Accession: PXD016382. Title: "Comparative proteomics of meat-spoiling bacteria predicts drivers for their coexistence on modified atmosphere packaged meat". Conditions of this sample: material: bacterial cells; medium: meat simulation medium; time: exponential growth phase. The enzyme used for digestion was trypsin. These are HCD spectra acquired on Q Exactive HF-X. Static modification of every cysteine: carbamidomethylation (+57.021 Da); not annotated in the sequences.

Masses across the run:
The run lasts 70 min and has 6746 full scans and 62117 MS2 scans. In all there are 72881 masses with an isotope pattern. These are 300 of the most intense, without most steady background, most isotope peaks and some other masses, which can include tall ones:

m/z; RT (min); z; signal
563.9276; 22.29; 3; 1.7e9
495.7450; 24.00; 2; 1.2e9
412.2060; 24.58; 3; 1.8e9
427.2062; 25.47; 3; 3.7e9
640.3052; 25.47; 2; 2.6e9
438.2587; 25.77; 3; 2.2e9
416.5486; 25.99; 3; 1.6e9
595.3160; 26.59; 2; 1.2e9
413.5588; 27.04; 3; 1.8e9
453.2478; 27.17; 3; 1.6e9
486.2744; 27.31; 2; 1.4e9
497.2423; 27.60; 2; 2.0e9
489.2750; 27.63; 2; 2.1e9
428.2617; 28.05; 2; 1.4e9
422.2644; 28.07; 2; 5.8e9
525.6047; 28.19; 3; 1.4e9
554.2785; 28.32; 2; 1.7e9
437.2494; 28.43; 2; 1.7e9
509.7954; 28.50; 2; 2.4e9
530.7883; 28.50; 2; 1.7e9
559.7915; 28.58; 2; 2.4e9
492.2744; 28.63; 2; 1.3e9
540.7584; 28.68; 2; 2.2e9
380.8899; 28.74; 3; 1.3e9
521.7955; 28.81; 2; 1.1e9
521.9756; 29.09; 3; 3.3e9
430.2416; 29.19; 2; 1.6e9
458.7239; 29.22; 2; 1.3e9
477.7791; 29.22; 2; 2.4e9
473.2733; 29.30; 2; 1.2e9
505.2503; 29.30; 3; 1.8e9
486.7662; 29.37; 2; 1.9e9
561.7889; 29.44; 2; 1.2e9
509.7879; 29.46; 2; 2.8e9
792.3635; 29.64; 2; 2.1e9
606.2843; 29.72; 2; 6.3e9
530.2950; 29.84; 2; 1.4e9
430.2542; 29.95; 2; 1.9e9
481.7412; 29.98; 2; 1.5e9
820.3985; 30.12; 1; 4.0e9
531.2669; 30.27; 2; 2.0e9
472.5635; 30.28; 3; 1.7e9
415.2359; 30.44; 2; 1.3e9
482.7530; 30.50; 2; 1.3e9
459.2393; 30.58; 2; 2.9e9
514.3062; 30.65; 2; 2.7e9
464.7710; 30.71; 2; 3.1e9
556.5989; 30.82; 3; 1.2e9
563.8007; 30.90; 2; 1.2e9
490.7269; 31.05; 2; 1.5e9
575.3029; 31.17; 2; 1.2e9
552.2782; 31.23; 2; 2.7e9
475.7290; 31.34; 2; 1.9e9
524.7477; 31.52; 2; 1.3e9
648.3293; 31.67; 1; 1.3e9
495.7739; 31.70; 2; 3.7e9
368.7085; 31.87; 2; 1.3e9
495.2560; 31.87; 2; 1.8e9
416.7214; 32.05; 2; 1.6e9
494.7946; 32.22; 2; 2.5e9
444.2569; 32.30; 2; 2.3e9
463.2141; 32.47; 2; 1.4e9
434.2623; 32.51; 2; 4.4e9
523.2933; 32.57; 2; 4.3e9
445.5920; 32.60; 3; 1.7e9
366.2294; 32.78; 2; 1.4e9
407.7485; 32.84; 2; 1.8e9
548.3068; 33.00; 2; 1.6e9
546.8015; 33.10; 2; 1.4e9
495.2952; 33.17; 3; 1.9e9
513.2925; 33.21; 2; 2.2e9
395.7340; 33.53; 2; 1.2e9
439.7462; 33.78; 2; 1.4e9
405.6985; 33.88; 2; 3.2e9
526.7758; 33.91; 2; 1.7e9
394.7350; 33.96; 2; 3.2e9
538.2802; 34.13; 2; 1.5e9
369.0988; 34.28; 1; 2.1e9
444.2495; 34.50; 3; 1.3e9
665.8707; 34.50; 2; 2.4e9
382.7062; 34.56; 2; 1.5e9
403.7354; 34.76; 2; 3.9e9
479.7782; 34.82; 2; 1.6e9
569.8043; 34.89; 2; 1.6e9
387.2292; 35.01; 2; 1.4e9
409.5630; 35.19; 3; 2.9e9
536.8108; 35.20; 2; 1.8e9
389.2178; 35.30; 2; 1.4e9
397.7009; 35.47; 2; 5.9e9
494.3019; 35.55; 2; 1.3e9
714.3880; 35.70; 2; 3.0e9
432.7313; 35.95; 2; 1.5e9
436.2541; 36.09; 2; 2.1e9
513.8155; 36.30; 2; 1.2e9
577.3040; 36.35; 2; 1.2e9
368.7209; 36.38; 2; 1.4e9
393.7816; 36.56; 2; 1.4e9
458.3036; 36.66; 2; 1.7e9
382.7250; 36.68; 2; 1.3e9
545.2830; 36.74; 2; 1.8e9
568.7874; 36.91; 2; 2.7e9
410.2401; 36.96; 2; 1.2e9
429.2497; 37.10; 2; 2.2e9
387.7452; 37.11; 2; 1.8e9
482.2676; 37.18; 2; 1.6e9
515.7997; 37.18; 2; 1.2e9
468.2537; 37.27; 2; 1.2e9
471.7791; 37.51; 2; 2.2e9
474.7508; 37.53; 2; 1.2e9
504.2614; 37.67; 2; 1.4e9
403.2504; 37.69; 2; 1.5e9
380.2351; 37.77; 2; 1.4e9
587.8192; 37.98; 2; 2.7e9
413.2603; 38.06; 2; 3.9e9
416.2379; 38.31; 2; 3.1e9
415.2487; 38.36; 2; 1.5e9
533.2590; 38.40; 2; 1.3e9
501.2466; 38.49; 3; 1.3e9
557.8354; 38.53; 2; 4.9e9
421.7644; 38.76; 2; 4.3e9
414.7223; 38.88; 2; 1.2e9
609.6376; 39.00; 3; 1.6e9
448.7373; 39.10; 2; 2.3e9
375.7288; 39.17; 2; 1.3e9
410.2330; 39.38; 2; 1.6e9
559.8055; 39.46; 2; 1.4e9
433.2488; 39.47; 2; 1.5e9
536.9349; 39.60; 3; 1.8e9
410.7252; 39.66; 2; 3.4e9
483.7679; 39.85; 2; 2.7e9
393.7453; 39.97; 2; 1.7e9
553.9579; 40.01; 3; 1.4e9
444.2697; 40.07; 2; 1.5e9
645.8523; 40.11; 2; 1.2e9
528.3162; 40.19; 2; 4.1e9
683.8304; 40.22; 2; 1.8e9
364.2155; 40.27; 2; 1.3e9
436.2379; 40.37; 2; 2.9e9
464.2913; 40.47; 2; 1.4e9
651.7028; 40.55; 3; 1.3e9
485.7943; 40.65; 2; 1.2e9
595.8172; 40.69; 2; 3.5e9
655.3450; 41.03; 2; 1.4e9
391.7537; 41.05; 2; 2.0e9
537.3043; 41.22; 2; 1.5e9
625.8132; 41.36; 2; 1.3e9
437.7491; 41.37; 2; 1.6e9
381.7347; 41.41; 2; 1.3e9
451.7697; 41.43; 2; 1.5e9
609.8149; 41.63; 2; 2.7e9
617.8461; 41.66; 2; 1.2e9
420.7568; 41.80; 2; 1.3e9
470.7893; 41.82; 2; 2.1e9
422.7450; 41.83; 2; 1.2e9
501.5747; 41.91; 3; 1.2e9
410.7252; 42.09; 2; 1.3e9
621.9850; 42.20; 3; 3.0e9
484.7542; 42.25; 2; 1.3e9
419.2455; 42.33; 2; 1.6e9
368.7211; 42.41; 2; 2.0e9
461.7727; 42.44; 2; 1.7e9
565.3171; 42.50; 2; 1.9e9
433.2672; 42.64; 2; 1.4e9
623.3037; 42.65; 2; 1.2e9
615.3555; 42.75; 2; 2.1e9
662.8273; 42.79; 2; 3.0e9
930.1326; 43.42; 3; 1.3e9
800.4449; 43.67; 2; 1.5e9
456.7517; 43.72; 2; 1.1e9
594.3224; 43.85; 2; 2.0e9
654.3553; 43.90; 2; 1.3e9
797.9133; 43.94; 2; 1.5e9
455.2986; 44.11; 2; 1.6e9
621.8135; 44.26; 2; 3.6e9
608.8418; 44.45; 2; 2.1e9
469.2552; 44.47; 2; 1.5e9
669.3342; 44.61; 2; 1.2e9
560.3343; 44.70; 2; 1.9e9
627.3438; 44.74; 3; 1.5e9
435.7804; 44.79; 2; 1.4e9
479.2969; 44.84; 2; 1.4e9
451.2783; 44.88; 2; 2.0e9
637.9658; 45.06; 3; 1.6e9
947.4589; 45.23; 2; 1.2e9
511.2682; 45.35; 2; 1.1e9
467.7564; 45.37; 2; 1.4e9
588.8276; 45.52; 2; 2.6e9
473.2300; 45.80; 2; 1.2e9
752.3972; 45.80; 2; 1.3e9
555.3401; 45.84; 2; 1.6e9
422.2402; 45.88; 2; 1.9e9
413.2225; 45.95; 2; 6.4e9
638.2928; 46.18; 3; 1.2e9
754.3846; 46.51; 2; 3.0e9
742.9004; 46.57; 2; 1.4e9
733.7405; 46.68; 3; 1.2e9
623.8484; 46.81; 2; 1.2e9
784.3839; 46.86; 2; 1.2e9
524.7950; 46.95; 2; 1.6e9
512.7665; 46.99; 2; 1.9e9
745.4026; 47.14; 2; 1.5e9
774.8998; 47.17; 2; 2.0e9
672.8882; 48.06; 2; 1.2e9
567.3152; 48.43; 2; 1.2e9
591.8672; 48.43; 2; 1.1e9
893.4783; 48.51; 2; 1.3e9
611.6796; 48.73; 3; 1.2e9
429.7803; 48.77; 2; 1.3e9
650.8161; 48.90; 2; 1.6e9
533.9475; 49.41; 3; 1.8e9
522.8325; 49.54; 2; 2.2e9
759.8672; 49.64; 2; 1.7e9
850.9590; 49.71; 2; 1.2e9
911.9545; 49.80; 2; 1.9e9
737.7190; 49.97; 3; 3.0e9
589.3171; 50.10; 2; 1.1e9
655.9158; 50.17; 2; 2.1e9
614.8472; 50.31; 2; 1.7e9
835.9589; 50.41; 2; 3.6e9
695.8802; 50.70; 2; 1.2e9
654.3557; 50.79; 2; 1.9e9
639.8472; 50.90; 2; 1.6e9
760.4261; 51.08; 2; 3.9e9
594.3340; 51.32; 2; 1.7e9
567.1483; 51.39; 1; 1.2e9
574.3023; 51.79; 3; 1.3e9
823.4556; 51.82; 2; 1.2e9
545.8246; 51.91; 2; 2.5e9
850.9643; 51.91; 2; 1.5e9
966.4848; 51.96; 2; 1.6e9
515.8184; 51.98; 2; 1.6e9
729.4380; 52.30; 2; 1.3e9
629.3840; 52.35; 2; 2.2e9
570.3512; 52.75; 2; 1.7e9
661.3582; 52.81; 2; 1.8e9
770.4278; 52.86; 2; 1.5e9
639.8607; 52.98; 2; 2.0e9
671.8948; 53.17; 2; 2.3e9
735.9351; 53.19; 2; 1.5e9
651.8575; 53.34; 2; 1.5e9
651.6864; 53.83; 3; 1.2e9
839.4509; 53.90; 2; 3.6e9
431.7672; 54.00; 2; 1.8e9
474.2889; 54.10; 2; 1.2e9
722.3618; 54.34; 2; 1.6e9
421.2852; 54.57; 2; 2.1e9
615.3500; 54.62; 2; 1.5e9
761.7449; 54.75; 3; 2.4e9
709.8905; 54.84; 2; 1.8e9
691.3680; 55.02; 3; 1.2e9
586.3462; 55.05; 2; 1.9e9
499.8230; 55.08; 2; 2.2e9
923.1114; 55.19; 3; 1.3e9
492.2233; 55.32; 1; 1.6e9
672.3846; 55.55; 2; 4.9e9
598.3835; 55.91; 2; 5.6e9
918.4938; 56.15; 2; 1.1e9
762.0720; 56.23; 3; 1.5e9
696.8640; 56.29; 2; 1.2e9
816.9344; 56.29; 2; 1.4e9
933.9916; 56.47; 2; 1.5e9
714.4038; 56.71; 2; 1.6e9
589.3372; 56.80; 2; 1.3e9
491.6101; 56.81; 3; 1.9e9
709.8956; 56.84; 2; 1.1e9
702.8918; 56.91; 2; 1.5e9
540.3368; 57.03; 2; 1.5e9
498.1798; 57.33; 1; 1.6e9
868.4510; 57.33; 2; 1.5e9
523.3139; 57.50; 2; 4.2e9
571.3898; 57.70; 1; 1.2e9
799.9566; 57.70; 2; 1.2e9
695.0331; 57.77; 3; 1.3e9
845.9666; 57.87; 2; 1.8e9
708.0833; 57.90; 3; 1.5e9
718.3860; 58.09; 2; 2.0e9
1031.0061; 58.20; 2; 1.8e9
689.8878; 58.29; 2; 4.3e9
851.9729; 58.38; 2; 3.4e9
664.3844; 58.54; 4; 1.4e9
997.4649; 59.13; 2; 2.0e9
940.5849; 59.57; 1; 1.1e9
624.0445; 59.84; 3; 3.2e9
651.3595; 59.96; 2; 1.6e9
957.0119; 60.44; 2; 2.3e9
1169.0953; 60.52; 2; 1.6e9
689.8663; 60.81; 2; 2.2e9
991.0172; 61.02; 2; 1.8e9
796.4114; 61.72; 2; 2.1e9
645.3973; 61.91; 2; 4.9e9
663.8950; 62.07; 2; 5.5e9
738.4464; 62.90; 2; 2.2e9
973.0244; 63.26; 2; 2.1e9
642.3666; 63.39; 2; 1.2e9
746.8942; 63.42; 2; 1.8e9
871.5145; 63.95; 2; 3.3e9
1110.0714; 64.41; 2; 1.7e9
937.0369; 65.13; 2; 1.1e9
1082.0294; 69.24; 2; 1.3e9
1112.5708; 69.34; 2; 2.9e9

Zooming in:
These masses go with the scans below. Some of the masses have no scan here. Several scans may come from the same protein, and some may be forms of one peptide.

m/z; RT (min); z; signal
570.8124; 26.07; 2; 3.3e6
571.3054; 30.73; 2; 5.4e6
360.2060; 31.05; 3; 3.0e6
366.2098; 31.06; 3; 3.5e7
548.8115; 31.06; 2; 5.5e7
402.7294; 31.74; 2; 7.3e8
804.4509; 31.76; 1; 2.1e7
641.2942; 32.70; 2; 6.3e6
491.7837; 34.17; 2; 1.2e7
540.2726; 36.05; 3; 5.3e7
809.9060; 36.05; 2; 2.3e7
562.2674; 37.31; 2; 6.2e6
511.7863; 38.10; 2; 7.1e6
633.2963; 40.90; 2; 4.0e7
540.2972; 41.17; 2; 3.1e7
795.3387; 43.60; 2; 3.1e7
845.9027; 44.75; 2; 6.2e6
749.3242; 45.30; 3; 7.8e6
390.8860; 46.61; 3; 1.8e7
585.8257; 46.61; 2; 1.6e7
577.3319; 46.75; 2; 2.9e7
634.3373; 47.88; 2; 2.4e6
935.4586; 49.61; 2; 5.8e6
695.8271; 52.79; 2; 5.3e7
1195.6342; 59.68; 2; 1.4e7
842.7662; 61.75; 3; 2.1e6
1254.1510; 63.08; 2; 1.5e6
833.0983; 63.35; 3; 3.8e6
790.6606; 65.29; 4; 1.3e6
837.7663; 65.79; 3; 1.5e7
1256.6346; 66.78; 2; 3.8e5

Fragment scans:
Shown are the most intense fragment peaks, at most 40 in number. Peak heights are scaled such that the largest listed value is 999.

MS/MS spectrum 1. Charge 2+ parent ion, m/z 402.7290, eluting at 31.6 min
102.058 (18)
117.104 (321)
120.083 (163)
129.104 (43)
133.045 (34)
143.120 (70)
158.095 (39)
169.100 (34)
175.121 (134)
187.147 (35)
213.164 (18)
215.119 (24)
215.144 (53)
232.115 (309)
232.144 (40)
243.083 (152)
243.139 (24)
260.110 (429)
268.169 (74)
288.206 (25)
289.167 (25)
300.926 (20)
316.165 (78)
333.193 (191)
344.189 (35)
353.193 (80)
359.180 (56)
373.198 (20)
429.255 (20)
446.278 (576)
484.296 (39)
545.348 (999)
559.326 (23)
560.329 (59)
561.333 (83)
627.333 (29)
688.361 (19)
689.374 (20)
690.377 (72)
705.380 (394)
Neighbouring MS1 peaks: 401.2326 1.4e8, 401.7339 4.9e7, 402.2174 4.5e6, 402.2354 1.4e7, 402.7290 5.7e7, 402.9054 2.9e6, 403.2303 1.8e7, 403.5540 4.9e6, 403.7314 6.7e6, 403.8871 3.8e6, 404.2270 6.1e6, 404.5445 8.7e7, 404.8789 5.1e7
Interpreted peaks: C(cam) immonium at 133.045 | y1-NH3 at 158.095 | y1 at 175.121 | internal-IT-CO at 187.147 | internal-VI at 213.164 | y2-NH3 at 215.119 | internal-IT at 215.144 | a2 at 232.115 | y2 at 232.144 | b2 at 260.110 | y3-NH3 at 316.165 | y3 at 333.193 | y6-H2O++ at 344.189 | y6++ at 353.193 | b3 at 359.180 | internal-CVI at 373.198 | y4-NH3 at 429.255 | y4 at 446.278 | y5 at 545.348 | y6 at 705.380
Sequence: VCVITGR
Certainty: 99%

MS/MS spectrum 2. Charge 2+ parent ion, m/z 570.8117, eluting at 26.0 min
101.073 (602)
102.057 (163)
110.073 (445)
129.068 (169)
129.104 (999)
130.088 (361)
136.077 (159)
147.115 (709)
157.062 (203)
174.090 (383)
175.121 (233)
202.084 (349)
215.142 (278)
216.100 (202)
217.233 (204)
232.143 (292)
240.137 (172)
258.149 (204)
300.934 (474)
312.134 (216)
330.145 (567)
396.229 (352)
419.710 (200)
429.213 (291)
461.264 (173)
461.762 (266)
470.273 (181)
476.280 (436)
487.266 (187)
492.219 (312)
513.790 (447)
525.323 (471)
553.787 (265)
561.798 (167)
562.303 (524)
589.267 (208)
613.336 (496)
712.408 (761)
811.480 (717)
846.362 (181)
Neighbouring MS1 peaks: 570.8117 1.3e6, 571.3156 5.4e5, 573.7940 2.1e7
Interpreted peaks: Q immonium at 101.073 | E immonium at 102.057 | H immonium at 110.073 | y1-H2O at 129.104 | y1-NH3 at 130.088 | y1 at 147.115 | a2 at 174.090 | b2 at 202.084 | internal-SQ at 216.100 | y2-H2O at 258.149 | b3-H2O at 312.134 | b3 at 330.145 | b4 at 429.213 | y8-H2O++ at 461.264 | y8-NH3++ at 461.762 | y8++ at 470.273 | y4 at 476.280 | y9++ at 513.790 | parent-H2O++ at 561.798 | parent-NH3++ at 562.303 | y5 at 613.336 | y6 at 712.408 | y7 at 811.480
Sequence: NSQVVHSIEK
Certainty: 99%

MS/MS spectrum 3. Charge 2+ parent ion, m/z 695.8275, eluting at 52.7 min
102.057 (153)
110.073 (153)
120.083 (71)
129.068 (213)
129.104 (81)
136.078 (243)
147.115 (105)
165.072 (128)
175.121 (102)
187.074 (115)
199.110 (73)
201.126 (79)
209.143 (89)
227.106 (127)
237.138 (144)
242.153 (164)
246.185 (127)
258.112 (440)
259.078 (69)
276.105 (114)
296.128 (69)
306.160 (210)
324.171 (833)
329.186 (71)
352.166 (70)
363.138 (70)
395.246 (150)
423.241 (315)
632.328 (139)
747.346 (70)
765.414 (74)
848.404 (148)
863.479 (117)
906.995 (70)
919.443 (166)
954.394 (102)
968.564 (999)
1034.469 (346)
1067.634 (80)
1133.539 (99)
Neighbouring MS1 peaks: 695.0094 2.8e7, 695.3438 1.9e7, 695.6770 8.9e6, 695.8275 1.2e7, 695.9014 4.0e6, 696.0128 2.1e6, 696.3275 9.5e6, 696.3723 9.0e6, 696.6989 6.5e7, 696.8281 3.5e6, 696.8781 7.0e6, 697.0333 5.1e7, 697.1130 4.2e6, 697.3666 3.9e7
Interpreted peaks: E immonium at 102.057 | F immonium at 120.083 | b2 at 129.068 | Y immonium at 136.078 | y1 at 175.121 | b3 at 258.112 | y4 at 632.328 | y6 at 848.404 | y7 at 919.443 | y8 at 1034.469 | y9 at 1133.539
Sequence: AGEVDATDYFFR
Certainty: 99%

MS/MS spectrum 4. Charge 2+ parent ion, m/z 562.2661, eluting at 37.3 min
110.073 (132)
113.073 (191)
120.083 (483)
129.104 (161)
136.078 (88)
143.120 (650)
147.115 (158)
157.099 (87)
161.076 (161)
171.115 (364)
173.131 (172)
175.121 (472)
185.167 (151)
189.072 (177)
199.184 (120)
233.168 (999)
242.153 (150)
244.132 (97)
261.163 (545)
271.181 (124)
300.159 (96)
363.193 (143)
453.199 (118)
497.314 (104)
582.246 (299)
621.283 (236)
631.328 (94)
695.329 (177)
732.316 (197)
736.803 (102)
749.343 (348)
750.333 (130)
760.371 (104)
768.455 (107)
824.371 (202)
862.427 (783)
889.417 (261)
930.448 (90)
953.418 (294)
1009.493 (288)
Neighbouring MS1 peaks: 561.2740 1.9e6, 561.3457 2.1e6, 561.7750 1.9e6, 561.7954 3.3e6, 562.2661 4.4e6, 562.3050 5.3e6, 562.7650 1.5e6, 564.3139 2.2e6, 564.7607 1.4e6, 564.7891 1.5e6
Interpreted peaks: a2 at 143.120 | b2 at 171.115 | y1 at 175.121 | b3 at 300.159 | y3 at 453.199 | y4 at 582.246 | y5-CH4SO at 631.328 | y5 at 695.329 | y6-CH4SO at 760.371 | y6 at 824.371 | y7-CH4SO at 889.417 | y7 at 953.418
Sequence: AVEEIEM[+15.9949]MR
Certainty: 50%
Next best: AVEEIEMM[+15.9949]R, 45%
Probable co-eluting peptide: IFIQEESEK, charge 2, m/z 561.80; its peaks: y1 at 147.115 | b2 at 261.163 | y3 at 363.193 | y5 at 621.283 | y6 at 749.343 | y7 at 862.427 | y8 at 1009.493

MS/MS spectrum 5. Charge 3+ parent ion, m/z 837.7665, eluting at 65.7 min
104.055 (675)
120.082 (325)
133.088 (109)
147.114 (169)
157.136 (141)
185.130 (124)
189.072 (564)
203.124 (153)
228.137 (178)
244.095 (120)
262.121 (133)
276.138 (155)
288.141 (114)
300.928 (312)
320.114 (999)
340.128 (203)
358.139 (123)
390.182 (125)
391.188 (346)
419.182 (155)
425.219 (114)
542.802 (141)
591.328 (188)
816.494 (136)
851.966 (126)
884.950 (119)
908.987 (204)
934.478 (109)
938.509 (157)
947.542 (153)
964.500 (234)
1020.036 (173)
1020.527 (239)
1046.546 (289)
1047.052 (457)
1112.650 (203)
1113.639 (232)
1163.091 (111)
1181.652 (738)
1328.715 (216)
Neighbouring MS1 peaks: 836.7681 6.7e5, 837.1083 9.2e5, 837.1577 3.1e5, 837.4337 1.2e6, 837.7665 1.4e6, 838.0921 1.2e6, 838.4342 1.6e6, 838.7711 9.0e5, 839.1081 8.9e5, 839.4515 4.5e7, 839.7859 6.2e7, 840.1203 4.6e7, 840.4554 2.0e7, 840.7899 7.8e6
Interpreted peaks: M immonium at 104.055 | F immonium at 120.082 | y1 at 147.114 | b2 at 189.072 | internal-NL at 228.137 | internal-EN at 244.095 | internal-NF at 262.121 | internal-FQ at 276.138 | internal-GMV at 288.141 | b3 at 320.114 | internal-FQN at 390.182 | a4 at 391.188 | b4 at 419.182 | y9++ at 542.802 | y10++ at 591.328 | y7 at 816.494 | y14++ at 851.966 | y15++ at 908.987 | y8 at 947.542 | y16-NH3++ at 964.500 | y17++ at 1046.546 | y17++ iso1 at 1047.052 | y10 at 1181.652 | y11 at 1328.715
Sequence: MGMVFQNFNLFPHMTVLENLK isolated at M+1
Certainty: 98%

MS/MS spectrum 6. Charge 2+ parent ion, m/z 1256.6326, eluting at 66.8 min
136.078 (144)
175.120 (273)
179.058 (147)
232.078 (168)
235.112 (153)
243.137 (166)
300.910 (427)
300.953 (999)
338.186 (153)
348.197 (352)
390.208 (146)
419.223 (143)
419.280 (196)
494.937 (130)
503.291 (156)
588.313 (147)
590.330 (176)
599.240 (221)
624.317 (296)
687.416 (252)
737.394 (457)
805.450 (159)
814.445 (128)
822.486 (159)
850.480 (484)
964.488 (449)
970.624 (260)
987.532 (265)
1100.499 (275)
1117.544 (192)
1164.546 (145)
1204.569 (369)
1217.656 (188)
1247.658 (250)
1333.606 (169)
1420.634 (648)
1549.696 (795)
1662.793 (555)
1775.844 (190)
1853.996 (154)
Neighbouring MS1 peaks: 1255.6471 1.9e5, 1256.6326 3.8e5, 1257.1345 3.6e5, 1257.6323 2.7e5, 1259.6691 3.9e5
Interpreted peaks: Y immonium at 136.078 | y1 at 175.120 | b2 at 235.112 | internal-LE at 243.137 | y2 at 338.186 | b3 at 348.197 | internal-LEF at 390.208 | internal-ILEF at 503.291 | b5 at 590.330 | b6 at 737.394 | a7 at 822.486 | b7 at 850.480 | y8 at 964.488 | y9-NH3 at 1100.499 | y9 at 1117.544 | y10 at 1204.569 | y11 at 1333.606 | y12 at 1420.634 | y13 at 1549.696 | y14 at 1662.793 | y15 at 1775.844
Sequence: YAILEFLIESESH[+15.9949]PTADEIYR
Certainty: 75%

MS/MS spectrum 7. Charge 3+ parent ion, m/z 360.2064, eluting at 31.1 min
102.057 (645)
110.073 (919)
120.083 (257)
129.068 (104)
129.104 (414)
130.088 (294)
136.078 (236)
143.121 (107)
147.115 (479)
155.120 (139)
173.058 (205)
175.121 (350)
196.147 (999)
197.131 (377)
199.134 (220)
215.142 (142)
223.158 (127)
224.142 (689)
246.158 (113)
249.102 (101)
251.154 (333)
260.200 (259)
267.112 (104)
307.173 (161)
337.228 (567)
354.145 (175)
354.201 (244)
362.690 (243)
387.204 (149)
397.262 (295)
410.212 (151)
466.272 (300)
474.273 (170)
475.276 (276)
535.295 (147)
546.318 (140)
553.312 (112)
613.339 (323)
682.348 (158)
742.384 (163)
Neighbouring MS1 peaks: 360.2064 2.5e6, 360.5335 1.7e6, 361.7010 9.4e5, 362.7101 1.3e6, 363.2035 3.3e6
Interpreted peaks: nothing assigned
Sequence: unassigned

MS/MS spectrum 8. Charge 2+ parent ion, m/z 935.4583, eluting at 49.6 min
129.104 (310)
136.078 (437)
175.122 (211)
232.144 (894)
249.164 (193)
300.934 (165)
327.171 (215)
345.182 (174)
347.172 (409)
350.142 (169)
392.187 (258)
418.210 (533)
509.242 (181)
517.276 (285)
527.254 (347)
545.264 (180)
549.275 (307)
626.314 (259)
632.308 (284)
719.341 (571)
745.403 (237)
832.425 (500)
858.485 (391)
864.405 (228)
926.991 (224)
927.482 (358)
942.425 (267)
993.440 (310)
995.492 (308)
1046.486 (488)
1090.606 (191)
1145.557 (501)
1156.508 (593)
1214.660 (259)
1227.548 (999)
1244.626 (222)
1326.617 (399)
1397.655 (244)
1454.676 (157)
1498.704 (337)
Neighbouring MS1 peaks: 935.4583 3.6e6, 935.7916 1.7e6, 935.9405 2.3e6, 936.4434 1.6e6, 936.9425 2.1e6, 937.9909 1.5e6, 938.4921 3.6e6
Interpreted peaks: Y immonium at 136.078 | y1 at 175.122 | a2 at 249.164 | b3 at 392.187 | y9 at 1046.486 | y10 at 1145.557 | y11 at 1244.626
Sequence: LYDYAVVNDEVEN[+0.9840]AVR
Certainty: 55%
Next best: LYDYAVVN[+0.9840]DEVENAVR, 20%

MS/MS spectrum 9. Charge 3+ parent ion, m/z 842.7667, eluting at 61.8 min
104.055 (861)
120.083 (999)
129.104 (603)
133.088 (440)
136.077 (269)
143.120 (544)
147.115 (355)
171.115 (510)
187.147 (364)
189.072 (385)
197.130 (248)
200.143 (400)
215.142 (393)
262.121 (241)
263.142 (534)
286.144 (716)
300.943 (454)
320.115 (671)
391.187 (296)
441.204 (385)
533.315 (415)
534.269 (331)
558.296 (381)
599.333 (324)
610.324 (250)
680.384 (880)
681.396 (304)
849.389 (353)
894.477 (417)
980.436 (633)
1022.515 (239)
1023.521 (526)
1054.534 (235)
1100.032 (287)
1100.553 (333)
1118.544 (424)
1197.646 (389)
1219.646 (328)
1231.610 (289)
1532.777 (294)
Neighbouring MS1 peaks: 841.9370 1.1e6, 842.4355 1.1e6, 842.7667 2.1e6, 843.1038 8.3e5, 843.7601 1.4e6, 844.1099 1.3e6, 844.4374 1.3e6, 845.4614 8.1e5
Interpreted peaks: M immonium at 104.055 | F immonium at 120.083 | y1-H2O at 129.104 | y1 at 147.115 | b2 at 189.072 | b3 at 320.115 | y10 at 1197.646
Sequence: MGMVFQNFNLFPHM[+15.9949]TVLENLK
Certainty: 85%

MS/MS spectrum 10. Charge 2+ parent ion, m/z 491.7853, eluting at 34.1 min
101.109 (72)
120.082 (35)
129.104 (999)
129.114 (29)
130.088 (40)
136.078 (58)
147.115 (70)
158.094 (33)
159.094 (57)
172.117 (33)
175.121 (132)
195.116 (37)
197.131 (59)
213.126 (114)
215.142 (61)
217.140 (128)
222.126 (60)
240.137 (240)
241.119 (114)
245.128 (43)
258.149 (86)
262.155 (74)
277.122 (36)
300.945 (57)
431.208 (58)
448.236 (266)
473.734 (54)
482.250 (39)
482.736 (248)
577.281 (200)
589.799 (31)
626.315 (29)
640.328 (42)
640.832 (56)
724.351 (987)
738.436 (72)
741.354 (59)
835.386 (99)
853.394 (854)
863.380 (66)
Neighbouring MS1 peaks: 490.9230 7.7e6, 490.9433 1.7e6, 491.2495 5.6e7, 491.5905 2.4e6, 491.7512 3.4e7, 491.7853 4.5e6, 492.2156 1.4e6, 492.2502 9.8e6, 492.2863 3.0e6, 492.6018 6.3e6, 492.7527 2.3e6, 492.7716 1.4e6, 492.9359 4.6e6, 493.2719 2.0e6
Interpreted peaks: y1-NH3 at 130.088 | y1 at 147.115 | a2 at 217.140 | b2 at 245.128 | y6 at 738.436
Sequence: MINVQHLK
Certainty: 85%

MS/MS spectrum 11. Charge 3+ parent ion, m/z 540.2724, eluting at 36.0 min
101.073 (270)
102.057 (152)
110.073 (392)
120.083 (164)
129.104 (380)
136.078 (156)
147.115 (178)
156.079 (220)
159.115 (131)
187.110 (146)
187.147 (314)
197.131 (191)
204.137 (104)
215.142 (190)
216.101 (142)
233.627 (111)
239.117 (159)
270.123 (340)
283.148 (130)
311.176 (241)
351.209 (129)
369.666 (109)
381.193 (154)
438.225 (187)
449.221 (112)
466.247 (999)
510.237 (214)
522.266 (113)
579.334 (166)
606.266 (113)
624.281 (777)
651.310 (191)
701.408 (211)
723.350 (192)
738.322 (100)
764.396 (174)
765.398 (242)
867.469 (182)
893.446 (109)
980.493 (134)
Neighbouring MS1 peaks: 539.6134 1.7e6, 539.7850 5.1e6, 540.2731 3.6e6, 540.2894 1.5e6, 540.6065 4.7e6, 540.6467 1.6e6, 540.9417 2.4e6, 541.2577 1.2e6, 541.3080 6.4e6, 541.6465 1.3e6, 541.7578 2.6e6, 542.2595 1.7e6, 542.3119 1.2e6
Interpreted peaks: E immonium at 102.057 | H immonium at 110.073 | y1 at 156.079 | internal-VS-CO at 159.115 | internal-VS at 187.110 | internal-PV at 197.131 | y4++ at 233.627 | b2 at 239.117 | y2 at 270.123 | internal-PVN at 311.176 | b4 at 381.193 | y4-NH3 at 449.221 | y4 at 466.247 | b5 at 510.237 | y5 at 579.334 | b6-H2O at 606.266 | b6 at 624.281 | b7 at 723.350
Sequence: HTAAENVSTEIPVNH
Certainty: 99%

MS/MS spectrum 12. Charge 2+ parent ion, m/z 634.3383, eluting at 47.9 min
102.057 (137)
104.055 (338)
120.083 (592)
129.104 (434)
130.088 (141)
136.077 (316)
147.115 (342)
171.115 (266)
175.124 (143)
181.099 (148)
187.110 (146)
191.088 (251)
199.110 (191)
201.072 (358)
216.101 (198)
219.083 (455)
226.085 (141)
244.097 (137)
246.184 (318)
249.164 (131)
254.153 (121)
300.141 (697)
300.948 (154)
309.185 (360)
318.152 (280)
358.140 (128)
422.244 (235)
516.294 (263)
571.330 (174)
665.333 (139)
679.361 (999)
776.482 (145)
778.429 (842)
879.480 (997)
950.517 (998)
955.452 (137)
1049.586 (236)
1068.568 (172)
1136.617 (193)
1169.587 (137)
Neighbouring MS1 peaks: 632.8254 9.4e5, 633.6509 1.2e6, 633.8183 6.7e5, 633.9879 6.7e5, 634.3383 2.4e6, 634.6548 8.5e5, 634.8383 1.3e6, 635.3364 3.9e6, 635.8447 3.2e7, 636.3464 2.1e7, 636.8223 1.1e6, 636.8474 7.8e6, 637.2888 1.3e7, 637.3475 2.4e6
Interpreted peaks: M immonium at 104.055 | Y immonium at 136.077 | internal-VA at 171.115 | internal-SV at 187.110 | a2 at 191.088 | b2-H2O at 201.072 | b2 at 219.083 | b3-H2O at 300.141 | b3 at 318.152 | y4 at 516.294 | y5 at 679.361 | y6 at 778.429 | y7 at 879.480 | y8 at 950.517 | y9 at 1049.586 | y10 at 1136.617
Sequence: MSVATVYNNLR
Certainty: 99%

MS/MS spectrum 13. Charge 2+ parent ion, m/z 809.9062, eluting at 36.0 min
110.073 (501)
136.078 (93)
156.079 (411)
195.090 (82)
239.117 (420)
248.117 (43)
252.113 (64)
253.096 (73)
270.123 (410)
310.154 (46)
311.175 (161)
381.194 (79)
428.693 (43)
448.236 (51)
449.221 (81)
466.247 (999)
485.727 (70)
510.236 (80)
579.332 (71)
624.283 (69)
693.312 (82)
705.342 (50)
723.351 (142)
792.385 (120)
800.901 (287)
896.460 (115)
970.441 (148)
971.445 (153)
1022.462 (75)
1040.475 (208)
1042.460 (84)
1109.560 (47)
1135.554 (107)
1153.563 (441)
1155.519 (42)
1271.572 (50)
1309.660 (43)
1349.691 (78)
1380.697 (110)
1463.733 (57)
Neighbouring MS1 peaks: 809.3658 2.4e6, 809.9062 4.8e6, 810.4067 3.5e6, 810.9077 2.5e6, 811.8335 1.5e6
The same neutral mass as scan 11, at another charge and at about the same time. Recurring here: scan 11's b4, b5, b6, b7, y1, y2, y4 and y5.
Interpreted peaks: H immonium at 110.073 | y1 at 156.079 | b2 at 239.117 | y2-H2O at 252.113 | y2-NH3 at 253.096 | y2 at 270.123 | b3 at 310.154 | internal-PVN at 311.175 | b4 at 381.194 | y4-H2O at 448.236 | y4-NH3 at 449.221 | y4 at 466.247 | b5 at 510.236 | y5 at 579.332 | b6 at 624.283 | b7-H2O at 705.342 | b7 at 723.351 | parent-H2O++ at 800.901 | y8 at 896.460 | b10-H2O at 1022.462 | b10 at 1040.475 | b11-H2O at 1135.554 | b11 at 1153.563 | y12 at 1309.660 | b13 at 1349.691 | y13 at 1380.697 | b14 at 1463.733
Sequence: HTAAENVSTEIPVNH
Certainty: 99%

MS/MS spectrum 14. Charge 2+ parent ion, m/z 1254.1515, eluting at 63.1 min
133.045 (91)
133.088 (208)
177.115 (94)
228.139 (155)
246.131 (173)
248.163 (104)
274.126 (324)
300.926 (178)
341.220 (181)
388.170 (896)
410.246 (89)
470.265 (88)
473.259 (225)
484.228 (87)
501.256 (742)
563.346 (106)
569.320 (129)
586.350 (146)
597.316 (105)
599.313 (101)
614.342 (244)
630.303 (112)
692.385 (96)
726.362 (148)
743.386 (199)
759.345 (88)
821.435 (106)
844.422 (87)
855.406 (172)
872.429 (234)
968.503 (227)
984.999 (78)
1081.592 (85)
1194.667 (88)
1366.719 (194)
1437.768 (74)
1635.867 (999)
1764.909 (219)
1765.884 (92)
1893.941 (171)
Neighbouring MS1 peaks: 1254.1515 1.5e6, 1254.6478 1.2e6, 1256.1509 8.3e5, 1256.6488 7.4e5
Interpreted peaks: a1 at 133.045 | internal-LN at 228.139 | a2 at 246.131 | y2 at 248.163 | b2 at 274.126 | internal-LNL at 341.220 | b3 at 388.170 | internal-NLLE at 470.265 | a4 at 473.259 | b4-NH3 at 484.228 | b4 at 501.256 | y5 at 563.346 | b5-NH3 at 597.316 | b5 at 614.342 | y6 at 692.385 | b6-NH3 at 726.362 | b6 at 743.386 | y7 at 821.435 | b7-NH3 at 855.406 | b7 at 872.429 | y8 at 968.503 | y9 at 1081.592 | y10 at 1194.667 | y12 at 1366.719 | y13 at 1437.768 | y15 at 1635.867 | y16 at 1764.909 | y17 at 1893.941
Sequence: CLNLLEEPTAGDIIFEETTITK
Certainty: 99%

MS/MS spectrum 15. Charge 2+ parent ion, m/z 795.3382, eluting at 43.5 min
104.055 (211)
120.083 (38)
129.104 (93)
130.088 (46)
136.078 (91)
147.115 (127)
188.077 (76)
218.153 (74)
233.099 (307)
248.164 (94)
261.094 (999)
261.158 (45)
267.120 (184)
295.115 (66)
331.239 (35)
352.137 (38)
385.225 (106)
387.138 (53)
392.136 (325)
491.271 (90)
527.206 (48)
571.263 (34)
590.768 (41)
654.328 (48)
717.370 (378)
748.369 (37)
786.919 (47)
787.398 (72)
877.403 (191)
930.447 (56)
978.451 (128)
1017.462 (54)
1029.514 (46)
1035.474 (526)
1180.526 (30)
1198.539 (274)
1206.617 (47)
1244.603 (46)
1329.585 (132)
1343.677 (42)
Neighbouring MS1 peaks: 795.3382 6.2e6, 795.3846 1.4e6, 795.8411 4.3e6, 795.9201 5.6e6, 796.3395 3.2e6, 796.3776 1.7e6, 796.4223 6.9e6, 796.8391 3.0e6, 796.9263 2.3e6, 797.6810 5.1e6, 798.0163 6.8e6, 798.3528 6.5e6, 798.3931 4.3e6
Interpreted peaks: M immonium at 104.055 | y1-H2O at 129.104 | y1-NH3 at 130.088 | Y immonium at 136.078 | y1 at 147.115 | y2 at 218.153 | a2 at 233.099 | b2 at 261.094 | internal-MY-CO at 267.120 | internal-MY at 295.115 | y3 at 331.239 | internal-MYG at 352.137 | internal-CPE at 387.138 | b3 at 392.136 | y4 at 491.271 | internal-PECLA at 571.263 | y10-H2O++ at 590.768 | y6 at 717.370 | y7 at 877.403 | y8 at 978.451 | y9-H2O at 1017.462 | y9 at 1035.474 | y10-H2O at 1180.526 | y10 at 1198.539 | y11 at 1329.585
Sequence: MEMYGTCPECLAK
Certainty: 50%
Next best: MEMYGTCPECIAK, 50%
Probable co-eluting peptide: RLDGPDFEVTNVTK, charge 2, m/z 795.92; its peaks: y2 at 248.164 | b3 at 385.225 | b6 at 654.328 | b8 at 930.447 | b9 at 1029.514 | y11 at 1206.617 | b11 at 1244.603 | b12 at 1343.677

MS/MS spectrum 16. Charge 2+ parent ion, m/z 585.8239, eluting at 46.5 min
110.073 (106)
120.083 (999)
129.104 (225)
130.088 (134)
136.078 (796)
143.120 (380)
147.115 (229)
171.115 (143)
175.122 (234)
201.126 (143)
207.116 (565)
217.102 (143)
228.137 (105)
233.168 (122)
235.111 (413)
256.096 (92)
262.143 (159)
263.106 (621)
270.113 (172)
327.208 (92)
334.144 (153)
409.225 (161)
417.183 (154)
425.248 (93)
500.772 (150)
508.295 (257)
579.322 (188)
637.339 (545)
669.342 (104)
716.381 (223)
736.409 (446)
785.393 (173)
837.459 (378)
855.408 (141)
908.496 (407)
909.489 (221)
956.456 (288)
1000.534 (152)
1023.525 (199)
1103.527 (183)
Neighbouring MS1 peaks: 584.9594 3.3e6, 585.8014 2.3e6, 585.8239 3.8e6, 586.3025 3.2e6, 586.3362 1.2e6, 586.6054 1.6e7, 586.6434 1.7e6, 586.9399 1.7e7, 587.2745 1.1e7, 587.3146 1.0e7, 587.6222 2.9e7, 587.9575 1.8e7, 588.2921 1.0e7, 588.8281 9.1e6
Interpreted peaks: H immonium at 110.073 | F immonium at 120.083 | y1-H2O at 129.104 | y1-NH3 at 130.088 | a2 at 143.120 | y1 at 147.115 | b2 at 171.115 | b3 at 228.137 | y2 at 262.143 | y9++ at 500.772 | y5 at 579.322 | y6 at 716.381 | y9 at 1000.534
Sequence: GLGNLHGFLDK
Certainty: 99%

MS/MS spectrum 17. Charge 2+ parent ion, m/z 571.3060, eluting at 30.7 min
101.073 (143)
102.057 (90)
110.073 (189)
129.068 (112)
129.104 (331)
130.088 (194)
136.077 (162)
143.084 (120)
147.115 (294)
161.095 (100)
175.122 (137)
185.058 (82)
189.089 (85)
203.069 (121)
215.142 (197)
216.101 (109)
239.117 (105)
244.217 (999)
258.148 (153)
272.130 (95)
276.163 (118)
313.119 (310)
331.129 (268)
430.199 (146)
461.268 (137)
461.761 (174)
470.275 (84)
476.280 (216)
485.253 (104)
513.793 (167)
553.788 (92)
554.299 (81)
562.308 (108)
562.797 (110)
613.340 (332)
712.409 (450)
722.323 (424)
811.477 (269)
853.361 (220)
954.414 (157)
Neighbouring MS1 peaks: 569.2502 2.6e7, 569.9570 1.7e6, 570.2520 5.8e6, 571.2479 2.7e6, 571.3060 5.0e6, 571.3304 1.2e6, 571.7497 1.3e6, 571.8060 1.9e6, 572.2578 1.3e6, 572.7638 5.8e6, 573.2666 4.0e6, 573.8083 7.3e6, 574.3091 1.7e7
Against scan 2, this peptide measures about 0.99 Da heavier. The peaks in common include that scan's y1, y4, y5, y6, y7, y8++ and y9++. Shifted by that mass: scan 2's b2 to 203.069, b3 to 331.129, b4 to 430.199.
Interpreted peaks: Q immonium at 101.073 | E immonium at 102.057 | H immonium at 110.073 | y1-H2O at 129.104 | y1-NH3 at 130.088 | y1 at 147.115 | b2-H2O at 185.058 | b2 at 203.069 | internal-SQ at 216.101 | y2-H2O at 258.148 | b3-H2O at 313.119 | b3 at 331.129 | b4 at 430.199 | y8-H2O++ at 461.268 | y8-NH3++ at 461.761 | y8++ at 470.275 | y4 at 476.280 | y9++ at 513.793 | y5 at 613.340 | y6 at 712.409 | y7 at 811.477
Sequence: N[+0.9840]SQVVHSIEK
Certainty: 99%

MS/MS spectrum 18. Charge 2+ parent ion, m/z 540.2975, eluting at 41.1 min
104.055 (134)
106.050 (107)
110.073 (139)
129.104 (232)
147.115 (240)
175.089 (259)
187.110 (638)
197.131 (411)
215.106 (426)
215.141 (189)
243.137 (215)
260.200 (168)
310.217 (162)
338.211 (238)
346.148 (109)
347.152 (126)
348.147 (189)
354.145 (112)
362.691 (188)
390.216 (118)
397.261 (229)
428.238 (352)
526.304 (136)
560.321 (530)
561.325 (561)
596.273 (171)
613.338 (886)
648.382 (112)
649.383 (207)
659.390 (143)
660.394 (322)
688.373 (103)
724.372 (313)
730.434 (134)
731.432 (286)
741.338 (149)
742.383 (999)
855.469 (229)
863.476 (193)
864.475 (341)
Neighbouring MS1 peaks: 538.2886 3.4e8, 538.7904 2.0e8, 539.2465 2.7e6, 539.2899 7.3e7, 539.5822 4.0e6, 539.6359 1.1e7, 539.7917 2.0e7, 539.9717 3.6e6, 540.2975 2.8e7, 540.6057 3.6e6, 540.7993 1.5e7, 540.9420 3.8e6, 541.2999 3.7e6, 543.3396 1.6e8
Interpreted peaks: H immonium at 110.073 | y1-H2O at 129.104 | y1 at 147.115 | a2 at 197.131 | internal-IE-CO at 215.141 | internal-IE at 243.137 | y2 at 260.200 | a3 at 310.217 | b3 at 338.211 | internal-SEH at 354.145 | y6-H2O++ at 362.691 | y3 at 397.261 | y7++ at 428.238 | y4 at 526.304 | y5 at 613.338 | y6-H2O at 724.372 | y6 at 742.383 | y7 at 855.469
Sequence: [-17.0265]-QIIESEHLK
Certainty: 99%

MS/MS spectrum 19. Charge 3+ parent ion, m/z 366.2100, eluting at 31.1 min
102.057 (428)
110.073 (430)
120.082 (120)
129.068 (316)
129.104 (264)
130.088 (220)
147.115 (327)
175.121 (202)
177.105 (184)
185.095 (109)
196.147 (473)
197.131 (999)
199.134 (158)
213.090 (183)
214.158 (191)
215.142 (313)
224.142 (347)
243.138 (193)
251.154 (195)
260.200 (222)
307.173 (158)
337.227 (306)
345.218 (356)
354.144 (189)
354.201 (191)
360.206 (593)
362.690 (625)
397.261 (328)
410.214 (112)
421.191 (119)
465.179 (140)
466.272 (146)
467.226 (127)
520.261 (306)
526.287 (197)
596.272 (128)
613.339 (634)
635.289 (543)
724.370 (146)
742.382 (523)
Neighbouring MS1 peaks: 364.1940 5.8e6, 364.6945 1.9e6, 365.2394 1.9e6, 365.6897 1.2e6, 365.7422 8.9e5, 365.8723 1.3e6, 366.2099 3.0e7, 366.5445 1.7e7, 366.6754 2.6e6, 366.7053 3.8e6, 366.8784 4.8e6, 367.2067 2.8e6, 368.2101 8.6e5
Against scan 18, this peptide measures about 17.03 Da heavier. Shared peaks include that scan's y1, y2, y3, y5 and y6.
Interpreted peaks: E immonium at 102.057 | H immonium at 110.073 | y1-H2O at 129.104 | y1-NH3 at 130.088 | y1 at 147.115 | y3++ at 199.134 | a2 at 214.158 | internal-IE-CO at 215.142 | b2-H2O at 224.142 | internal-IE at 243.138 | internal-HL at 251.154 | y2 at 260.200 | y5++ at 307.173 | b3-H2O at 337.227 | internal-SEH at 354.144 | parent-H2O+++ at 360.206 | y6-H2O++ at 362.690 | y3 at 397.261 | b4-H2O at 466.272 | y5 at 613.339 | y6-H2O at 724.370 | y6 at 742.382
Sequence: QIIESEHLK
Certainty: 99%

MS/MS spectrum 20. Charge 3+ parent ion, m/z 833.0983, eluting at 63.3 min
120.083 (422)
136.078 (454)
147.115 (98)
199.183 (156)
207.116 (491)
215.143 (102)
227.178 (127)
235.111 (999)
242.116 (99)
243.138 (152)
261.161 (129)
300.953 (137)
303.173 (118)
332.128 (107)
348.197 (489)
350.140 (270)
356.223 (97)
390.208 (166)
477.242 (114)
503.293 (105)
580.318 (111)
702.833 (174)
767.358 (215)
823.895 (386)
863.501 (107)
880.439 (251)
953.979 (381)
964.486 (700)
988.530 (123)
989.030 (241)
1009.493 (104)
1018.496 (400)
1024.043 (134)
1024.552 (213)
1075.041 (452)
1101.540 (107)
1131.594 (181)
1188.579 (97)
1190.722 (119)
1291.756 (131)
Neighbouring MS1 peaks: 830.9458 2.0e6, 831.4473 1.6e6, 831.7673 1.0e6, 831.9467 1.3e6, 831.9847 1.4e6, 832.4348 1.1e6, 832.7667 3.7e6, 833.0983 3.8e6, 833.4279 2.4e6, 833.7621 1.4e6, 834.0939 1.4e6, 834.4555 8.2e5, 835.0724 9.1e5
Interpreted peaks: F immonium at 120.083 | Y immonium at 136.078 | internal-IL-CO at 199.183 | a2 at 207.116 | internal-LE-CO at 215.143 | internal-IL at 227.178 | b2 at 235.111 | internal-LE at 243.138 | internal-FL at 261.161 | b3 at 348.197 | internal-ILE at 356.223 | internal-LEF at 390.208 | internal-ILEF at 503.293 | y4 at 580.318 | y12++ at 702.833 | y13++ at 767.358 | y14++ at 823.895 | y15++ at 880.439 | y16++ at 953.979 | y8 at 964.486 | y17-H2O++ at 1009.493 | y17++ at 1018.496 | y18++ at 1075.041 | y9 at 1101.540 | y10 at 1188.579
Sequence: YAILEFLIESESHPTADEIYR isolated at M+1
Certainty: 99%

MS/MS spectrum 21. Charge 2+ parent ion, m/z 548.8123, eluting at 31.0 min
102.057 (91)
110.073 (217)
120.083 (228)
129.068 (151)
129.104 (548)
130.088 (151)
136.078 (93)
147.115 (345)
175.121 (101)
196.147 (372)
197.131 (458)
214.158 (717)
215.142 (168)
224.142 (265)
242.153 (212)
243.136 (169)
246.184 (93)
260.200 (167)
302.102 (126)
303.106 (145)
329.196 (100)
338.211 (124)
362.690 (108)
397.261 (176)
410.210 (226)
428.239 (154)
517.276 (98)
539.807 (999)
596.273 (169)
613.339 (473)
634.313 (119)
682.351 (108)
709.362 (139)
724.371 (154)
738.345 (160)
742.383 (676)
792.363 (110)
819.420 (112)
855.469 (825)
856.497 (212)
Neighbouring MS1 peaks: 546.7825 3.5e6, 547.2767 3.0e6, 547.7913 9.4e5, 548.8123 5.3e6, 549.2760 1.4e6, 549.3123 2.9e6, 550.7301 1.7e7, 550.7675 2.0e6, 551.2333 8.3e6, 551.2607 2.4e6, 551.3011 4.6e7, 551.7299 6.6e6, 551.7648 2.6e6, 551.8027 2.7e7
The same neutral mass as scan 19, in a different charge state and at about the same time. Recurring here: that scan's y1, y2, y3, y5 and y6.
Interpreted peaks: E immonium at 102.057 | H immonium at 110.073 | y1-H2O at 129.104 | y1-NH3 at 130.088 | y1 at 147.115 | a2 at 214.158 | internal-IE-CO at 215.142 | b2-H2O at 224.142 | b2 at 242.153 | internal-IE at 243.136 | y2 at 260.200 | b3-NH3 at 338.211 | y6-H2O++ at 362.690 | y3 at 397.261 | b7-H2O++ at 410.210 | y7++ at 428.239 | parent-H2O++ at 539.807 | y5 at 613.339 | b6-H2O at 682.351 | y6-H2O at 724.371 | y6 at 742.383 | y7 at 855.469
Sequence: QIIESEHLK
Certainty: 99%

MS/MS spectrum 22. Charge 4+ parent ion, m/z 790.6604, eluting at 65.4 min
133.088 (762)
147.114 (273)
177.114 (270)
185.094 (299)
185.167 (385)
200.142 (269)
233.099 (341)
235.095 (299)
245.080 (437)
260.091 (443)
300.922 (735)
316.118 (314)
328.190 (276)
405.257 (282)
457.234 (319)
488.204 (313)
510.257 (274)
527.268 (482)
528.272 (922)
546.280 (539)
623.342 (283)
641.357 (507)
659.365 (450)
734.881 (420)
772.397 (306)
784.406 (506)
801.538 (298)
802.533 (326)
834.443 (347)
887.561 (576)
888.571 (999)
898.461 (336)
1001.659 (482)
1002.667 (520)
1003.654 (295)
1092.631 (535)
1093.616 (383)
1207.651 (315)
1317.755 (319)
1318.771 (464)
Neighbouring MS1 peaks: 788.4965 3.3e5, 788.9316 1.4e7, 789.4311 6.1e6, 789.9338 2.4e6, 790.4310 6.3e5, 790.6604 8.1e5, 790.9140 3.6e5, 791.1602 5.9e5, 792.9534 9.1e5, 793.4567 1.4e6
Interpreted peaks: a2 at 185.167 | b3 at 328.190 | y13++ at 734.881 | y14++ at 784.406 | y16++ at 898.461
Sequence: IVDIYYPGLDDVEVVASNLTGFEVTHHR isolated at M+1
Certainty: 60%

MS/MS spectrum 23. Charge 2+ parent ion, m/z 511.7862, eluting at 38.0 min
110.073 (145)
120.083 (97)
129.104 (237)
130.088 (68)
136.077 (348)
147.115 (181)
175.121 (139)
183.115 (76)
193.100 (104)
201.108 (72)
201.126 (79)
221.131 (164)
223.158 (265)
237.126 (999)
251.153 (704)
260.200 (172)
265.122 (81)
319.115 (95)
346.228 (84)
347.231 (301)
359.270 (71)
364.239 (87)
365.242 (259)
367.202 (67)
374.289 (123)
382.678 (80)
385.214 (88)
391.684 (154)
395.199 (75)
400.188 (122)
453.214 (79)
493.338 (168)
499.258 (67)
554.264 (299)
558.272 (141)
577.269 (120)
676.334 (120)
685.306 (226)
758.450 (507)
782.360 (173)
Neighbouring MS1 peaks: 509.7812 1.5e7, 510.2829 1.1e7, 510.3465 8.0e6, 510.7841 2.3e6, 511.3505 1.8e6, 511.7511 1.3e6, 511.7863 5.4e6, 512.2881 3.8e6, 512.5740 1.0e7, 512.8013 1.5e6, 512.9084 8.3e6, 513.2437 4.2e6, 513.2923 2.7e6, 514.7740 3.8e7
Interpreted peaks: y1-H2O at 129.104 | y1-NH3 at 130.088 | Y immonium at 136.077 | y1 at 147.115 | a2 at 237.126 | y2 at 260.200 | b2 at 265.122 | y3 at 359.270 | internal-GENV at 400.188 | y7 at 758.450
Sequence: TYGENVVLK
Certainty: 99%

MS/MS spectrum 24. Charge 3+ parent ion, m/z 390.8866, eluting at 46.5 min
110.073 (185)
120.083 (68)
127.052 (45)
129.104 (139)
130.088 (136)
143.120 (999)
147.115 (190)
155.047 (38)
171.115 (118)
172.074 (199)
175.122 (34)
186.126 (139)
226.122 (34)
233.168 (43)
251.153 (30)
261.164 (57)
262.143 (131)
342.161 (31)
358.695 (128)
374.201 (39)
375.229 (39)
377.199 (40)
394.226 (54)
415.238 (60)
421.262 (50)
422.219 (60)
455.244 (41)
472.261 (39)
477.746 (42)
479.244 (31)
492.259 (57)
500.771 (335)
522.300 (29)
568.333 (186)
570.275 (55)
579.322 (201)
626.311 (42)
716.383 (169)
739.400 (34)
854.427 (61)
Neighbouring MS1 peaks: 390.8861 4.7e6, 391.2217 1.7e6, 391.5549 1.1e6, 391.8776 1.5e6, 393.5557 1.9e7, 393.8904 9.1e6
The same neutral mass as scan 16, at another charge and at about the same time. Shared peaks include that scan's b2, y1, y2, y5, y6 and y9++.
Interpreted peaks: H immonium at 110.073 | F immonium at 120.083 | y1-H2O at 129.104 | y1-NH3 at 130.088 | a2 at 143.120 | y1 at 147.115 | b2 at 171.115 | internal-GN at 172.074 | internal-FL-CO at 233.168 | internal-LH at 251.153 | internal-FL at 261.164 | y2 at 262.143 | internal-HGF at 342.161 | y6++ at 358.695 | y3 at 375.229 | y7++ at 415.238 | internal-GNLH at 422.219 | internal-LHGF at 455.244 | y8++ at 472.261 | y9-NH3++ at 492.259 | y9++ at 500.771 | y4 at 522.300 | y5 at 579.322 | y6 at 716.383
Sequence: GLGNLHGFLDK
Certainty: 99%

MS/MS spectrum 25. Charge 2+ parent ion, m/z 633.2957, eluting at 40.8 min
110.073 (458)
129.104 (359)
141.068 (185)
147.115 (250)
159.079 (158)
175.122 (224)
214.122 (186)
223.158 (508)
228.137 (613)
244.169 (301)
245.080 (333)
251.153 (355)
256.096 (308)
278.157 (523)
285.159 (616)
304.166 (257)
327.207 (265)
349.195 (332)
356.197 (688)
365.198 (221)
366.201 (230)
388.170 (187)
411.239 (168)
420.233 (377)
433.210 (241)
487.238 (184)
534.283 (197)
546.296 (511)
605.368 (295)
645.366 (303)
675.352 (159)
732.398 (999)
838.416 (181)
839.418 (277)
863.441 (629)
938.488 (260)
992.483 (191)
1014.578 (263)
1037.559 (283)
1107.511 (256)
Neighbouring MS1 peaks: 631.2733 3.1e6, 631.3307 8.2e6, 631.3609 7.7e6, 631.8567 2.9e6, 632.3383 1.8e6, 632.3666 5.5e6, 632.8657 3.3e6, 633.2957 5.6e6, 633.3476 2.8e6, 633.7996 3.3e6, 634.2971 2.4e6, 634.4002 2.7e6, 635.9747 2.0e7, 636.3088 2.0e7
Interpreted peaks: b2-H2O at 141.068 | b2 at 159.079 | y1 at 175.122 | b3-H2O at 256.096 | y2 at 304.166 | y3 at 433.210 | y4 at 546.296 | y5 at 645.366 | y6 at 732.398 | y7 at 863.441 | y8 at 992.483 | y9 at 1107.511
Sequence: GTDEMSVIEER
Certainty: 99%

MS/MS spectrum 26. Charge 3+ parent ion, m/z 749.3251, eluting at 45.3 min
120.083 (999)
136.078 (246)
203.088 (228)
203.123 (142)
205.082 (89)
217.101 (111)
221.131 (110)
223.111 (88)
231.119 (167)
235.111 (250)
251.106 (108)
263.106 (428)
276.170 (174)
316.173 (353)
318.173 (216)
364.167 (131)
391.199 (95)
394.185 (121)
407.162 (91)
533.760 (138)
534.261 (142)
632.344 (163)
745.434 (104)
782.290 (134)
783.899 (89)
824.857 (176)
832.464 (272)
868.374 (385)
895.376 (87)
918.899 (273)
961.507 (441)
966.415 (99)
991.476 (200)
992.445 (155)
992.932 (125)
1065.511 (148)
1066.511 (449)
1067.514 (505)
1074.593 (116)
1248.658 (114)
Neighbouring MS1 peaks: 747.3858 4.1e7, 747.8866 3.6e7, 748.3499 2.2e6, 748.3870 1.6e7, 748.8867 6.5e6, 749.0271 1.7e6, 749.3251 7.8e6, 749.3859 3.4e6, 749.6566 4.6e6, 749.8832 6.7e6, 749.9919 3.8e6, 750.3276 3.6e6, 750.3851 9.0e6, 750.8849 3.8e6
Interpreted peaks: F immonium at 120.083 | Y immonium at 136.078 | a2 at 235.111 | b2 at 263.106 | y3 at 364.167 | y6 at 782.290 | y13++ at 824.857 | y14++ at 868.374 | y7 at 895.376 | y15++ at 918.899 | y8 at 966.415
Sequence: FDFTSTQH[+15.9949]YHAICEECGK
Certainty: 20%
Next best: FDFTSTQHYH[+15.9949]AICEECGK, 20%

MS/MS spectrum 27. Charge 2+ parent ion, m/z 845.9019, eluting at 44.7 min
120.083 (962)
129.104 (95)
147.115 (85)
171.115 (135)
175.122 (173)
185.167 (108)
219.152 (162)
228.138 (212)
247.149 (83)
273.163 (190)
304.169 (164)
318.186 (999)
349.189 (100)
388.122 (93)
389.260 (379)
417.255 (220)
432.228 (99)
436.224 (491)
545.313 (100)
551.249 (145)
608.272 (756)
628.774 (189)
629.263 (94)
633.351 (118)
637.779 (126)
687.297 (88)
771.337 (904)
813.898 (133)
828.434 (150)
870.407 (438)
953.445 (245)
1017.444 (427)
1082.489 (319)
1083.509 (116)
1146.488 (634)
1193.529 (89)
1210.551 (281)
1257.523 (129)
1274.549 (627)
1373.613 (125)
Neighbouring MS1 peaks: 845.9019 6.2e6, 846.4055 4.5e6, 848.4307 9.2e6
Interpreted peaks: F immonium at 120.083 | b2 at 171.115 | y1 at 175.122 | internal-FV-CO at 219.152 | internal-VQ at 228.138 | internal-FV at 247.149 | internal-GFV at 304.169 | b3 at 318.186 | y3 at 349.189 | a4 at 389.260 | b4 at 417.255 | internal-GFVQ at 432.228 | y4 at 436.224 | b5 at 545.313 | y5 at 551.249 | y6 at 608.272 | y11-H2O++ at 628.774 | y11-NH3++ at 629.263 | y11++ at 637.779 | y7 at 771.337 | parent-CH4SO++ at 813.898 | y8 at 870.407 | y9-CH4SO at 953.445 | y9 at 1017.444 | y10-CH4SO at 1082.489 | y10 at 1146.488 | y11-CH4SO at 1210.551 | y11-NH3 at 1257.523 | y11 at 1274.549 | y12 at 1373.613
Sequence: IGFVQEM[+15.9949]VYGDSSSR
Certainty: 99%

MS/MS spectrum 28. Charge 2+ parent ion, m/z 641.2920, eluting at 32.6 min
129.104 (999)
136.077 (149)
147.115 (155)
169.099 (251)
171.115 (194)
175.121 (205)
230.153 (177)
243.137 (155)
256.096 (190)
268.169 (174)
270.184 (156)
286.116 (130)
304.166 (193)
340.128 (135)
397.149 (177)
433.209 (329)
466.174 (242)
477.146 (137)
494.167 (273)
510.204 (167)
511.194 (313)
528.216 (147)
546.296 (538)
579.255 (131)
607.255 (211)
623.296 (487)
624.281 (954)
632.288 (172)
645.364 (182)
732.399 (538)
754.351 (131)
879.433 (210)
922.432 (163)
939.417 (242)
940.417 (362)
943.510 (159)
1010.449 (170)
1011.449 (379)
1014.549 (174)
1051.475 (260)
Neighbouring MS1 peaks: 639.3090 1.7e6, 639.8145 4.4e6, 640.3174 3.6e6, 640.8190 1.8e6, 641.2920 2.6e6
Relative to scan 25, the neutral mass is about 15.99 Da heavier. The peaks in common include scan 25's y1, y2, y3, y4, y5 and y6. Shifted by that mass: scan 25's y7 to 879.433.
Interpreted peaks: y1 at 175.121 | b3-H2O at 256.096 | y2 at 304.166 | y3 at 433.209 | y4 at 546.296 | parent-H2O++ at 632.288 | y5 at 645.364 | y6 at 732.399 | y7 at 879.433
Sequence: GTDEM[+15.9949]SVIEER
Certainty: 99%

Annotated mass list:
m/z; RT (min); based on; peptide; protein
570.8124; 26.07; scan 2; NSQVVHSIEK; Transcriptional repressor (A0A2R7ZYY6)
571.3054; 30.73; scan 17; N[+0.9840]SQVVHSIEK; Transcriptional repressor (A0A2R7ZYY6)
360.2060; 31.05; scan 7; not assigned; -
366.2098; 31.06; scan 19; QIIESEHLK; gmk
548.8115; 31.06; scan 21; QIIESEHLK; gmk
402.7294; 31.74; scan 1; VCVITGR; rpmB
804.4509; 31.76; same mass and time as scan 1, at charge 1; VCVITGR; rpmB
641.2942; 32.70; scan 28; GTDEM[+15.9949]SVIEER; gmk
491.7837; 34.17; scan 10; MINVQHLK; glnQ
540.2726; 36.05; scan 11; HTAAENVSTEIPVNH; Transcriptional repressor (A0A2R7ZYY6)
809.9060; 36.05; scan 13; HTAAENVSTEIPVNH; Transcriptional repressor (A0A2R7ZYY6)
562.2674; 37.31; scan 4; AVEEIEM[+15.9949]MR (site uncertain); gmk
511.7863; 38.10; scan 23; TYGENVVLK; glnQ
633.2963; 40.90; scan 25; GTDEMSVIEER; gmk
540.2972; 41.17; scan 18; [-17.0265]-QIIESEHLK; gmk
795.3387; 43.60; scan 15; MEMYGTCPECLAK (I or L uncertain); Transcriptional repressor (A0A2R7ZYY6)
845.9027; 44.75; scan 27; IGFVQEM[+15.9949]VYGDSSSR; Transcriptional repressor (A0A2R7ZYY6)
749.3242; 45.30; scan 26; FDFTSTQH[+15.9949]YHAICEECGK (only a guess); Transcriptional repressor (A0A2R7ZYY6), if the peptide is right
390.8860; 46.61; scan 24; GLGNLHGFLDK; MarR family transcriptional regulator (A0A2R7ZZI1)
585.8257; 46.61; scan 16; GLGNLHGFLDK; MarR family transcriptional regulator (A0A2R7ZZI1)
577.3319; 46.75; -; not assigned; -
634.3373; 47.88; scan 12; MSVATVYNNLR; Transcriptional repressor (A0A2R7ZYY6)
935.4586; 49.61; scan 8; LYDYAVVNDEVEN[+0.9840]AVR (uncertain); gmk, if the peptide is right
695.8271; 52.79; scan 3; AGEVDATDYFFR; gmk
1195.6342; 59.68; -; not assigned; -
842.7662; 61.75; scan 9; MGMVFQNFNLFPHM[+15.9949]TVLENLK; glnQ
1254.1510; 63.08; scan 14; CLNLLEEPTAGDIIFEETTITK; glnQ
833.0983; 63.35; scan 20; YAILEFLIESESHPTADEIYR isolated at M+1; Transcriptional repressor (A0A2R7ZYY6)
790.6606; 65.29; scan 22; IVDIYYPGLDDVEVVASNLTGFEVTHHR isolated at M+1 (uncertain); Transcriptional repressor (A0A2R7ZYY6), if the peptide is right
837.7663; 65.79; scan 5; MGMVFQNFNLFPHMTVLENLK isolated at M+1; glnQ
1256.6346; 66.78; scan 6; YAILEFLIESESH[+15.9949]PTADEIYR (uncertain); Transcriptional repressor (A0A2R7ZYY6), if the peptide is right

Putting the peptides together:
- Scans 2, 11, 12, 13, 15, 17, 20 and 27: 6 peptides of Transcriptional repressor (CKN69_02030, A0A2R7ZYY6). These scans cover residues 3-12, 25-45, 54-64, 69-83 and 130-157 of its 157 residues. Scans 6, 22 and 26 may belong here too.
- Scans 3, 4, 18, 19, 21, 25 and 28: 4 peptides of Guanylate kinase (gmk, A0A2R8A0N4). These scans cover residues 46-57, 139-149, 153-161 and 181-189 of its 204 residues. Scan 8 may belong here too.
- Scans 5, 9, 10, 14 and 23: 4 peptides of Amino acid ABC transporter ATP-binding protein (glnQ, A0A2R7ZZJ8). These scans cover residues 1-8, 10-18, 46-67 and 80-100 of its 241 residues.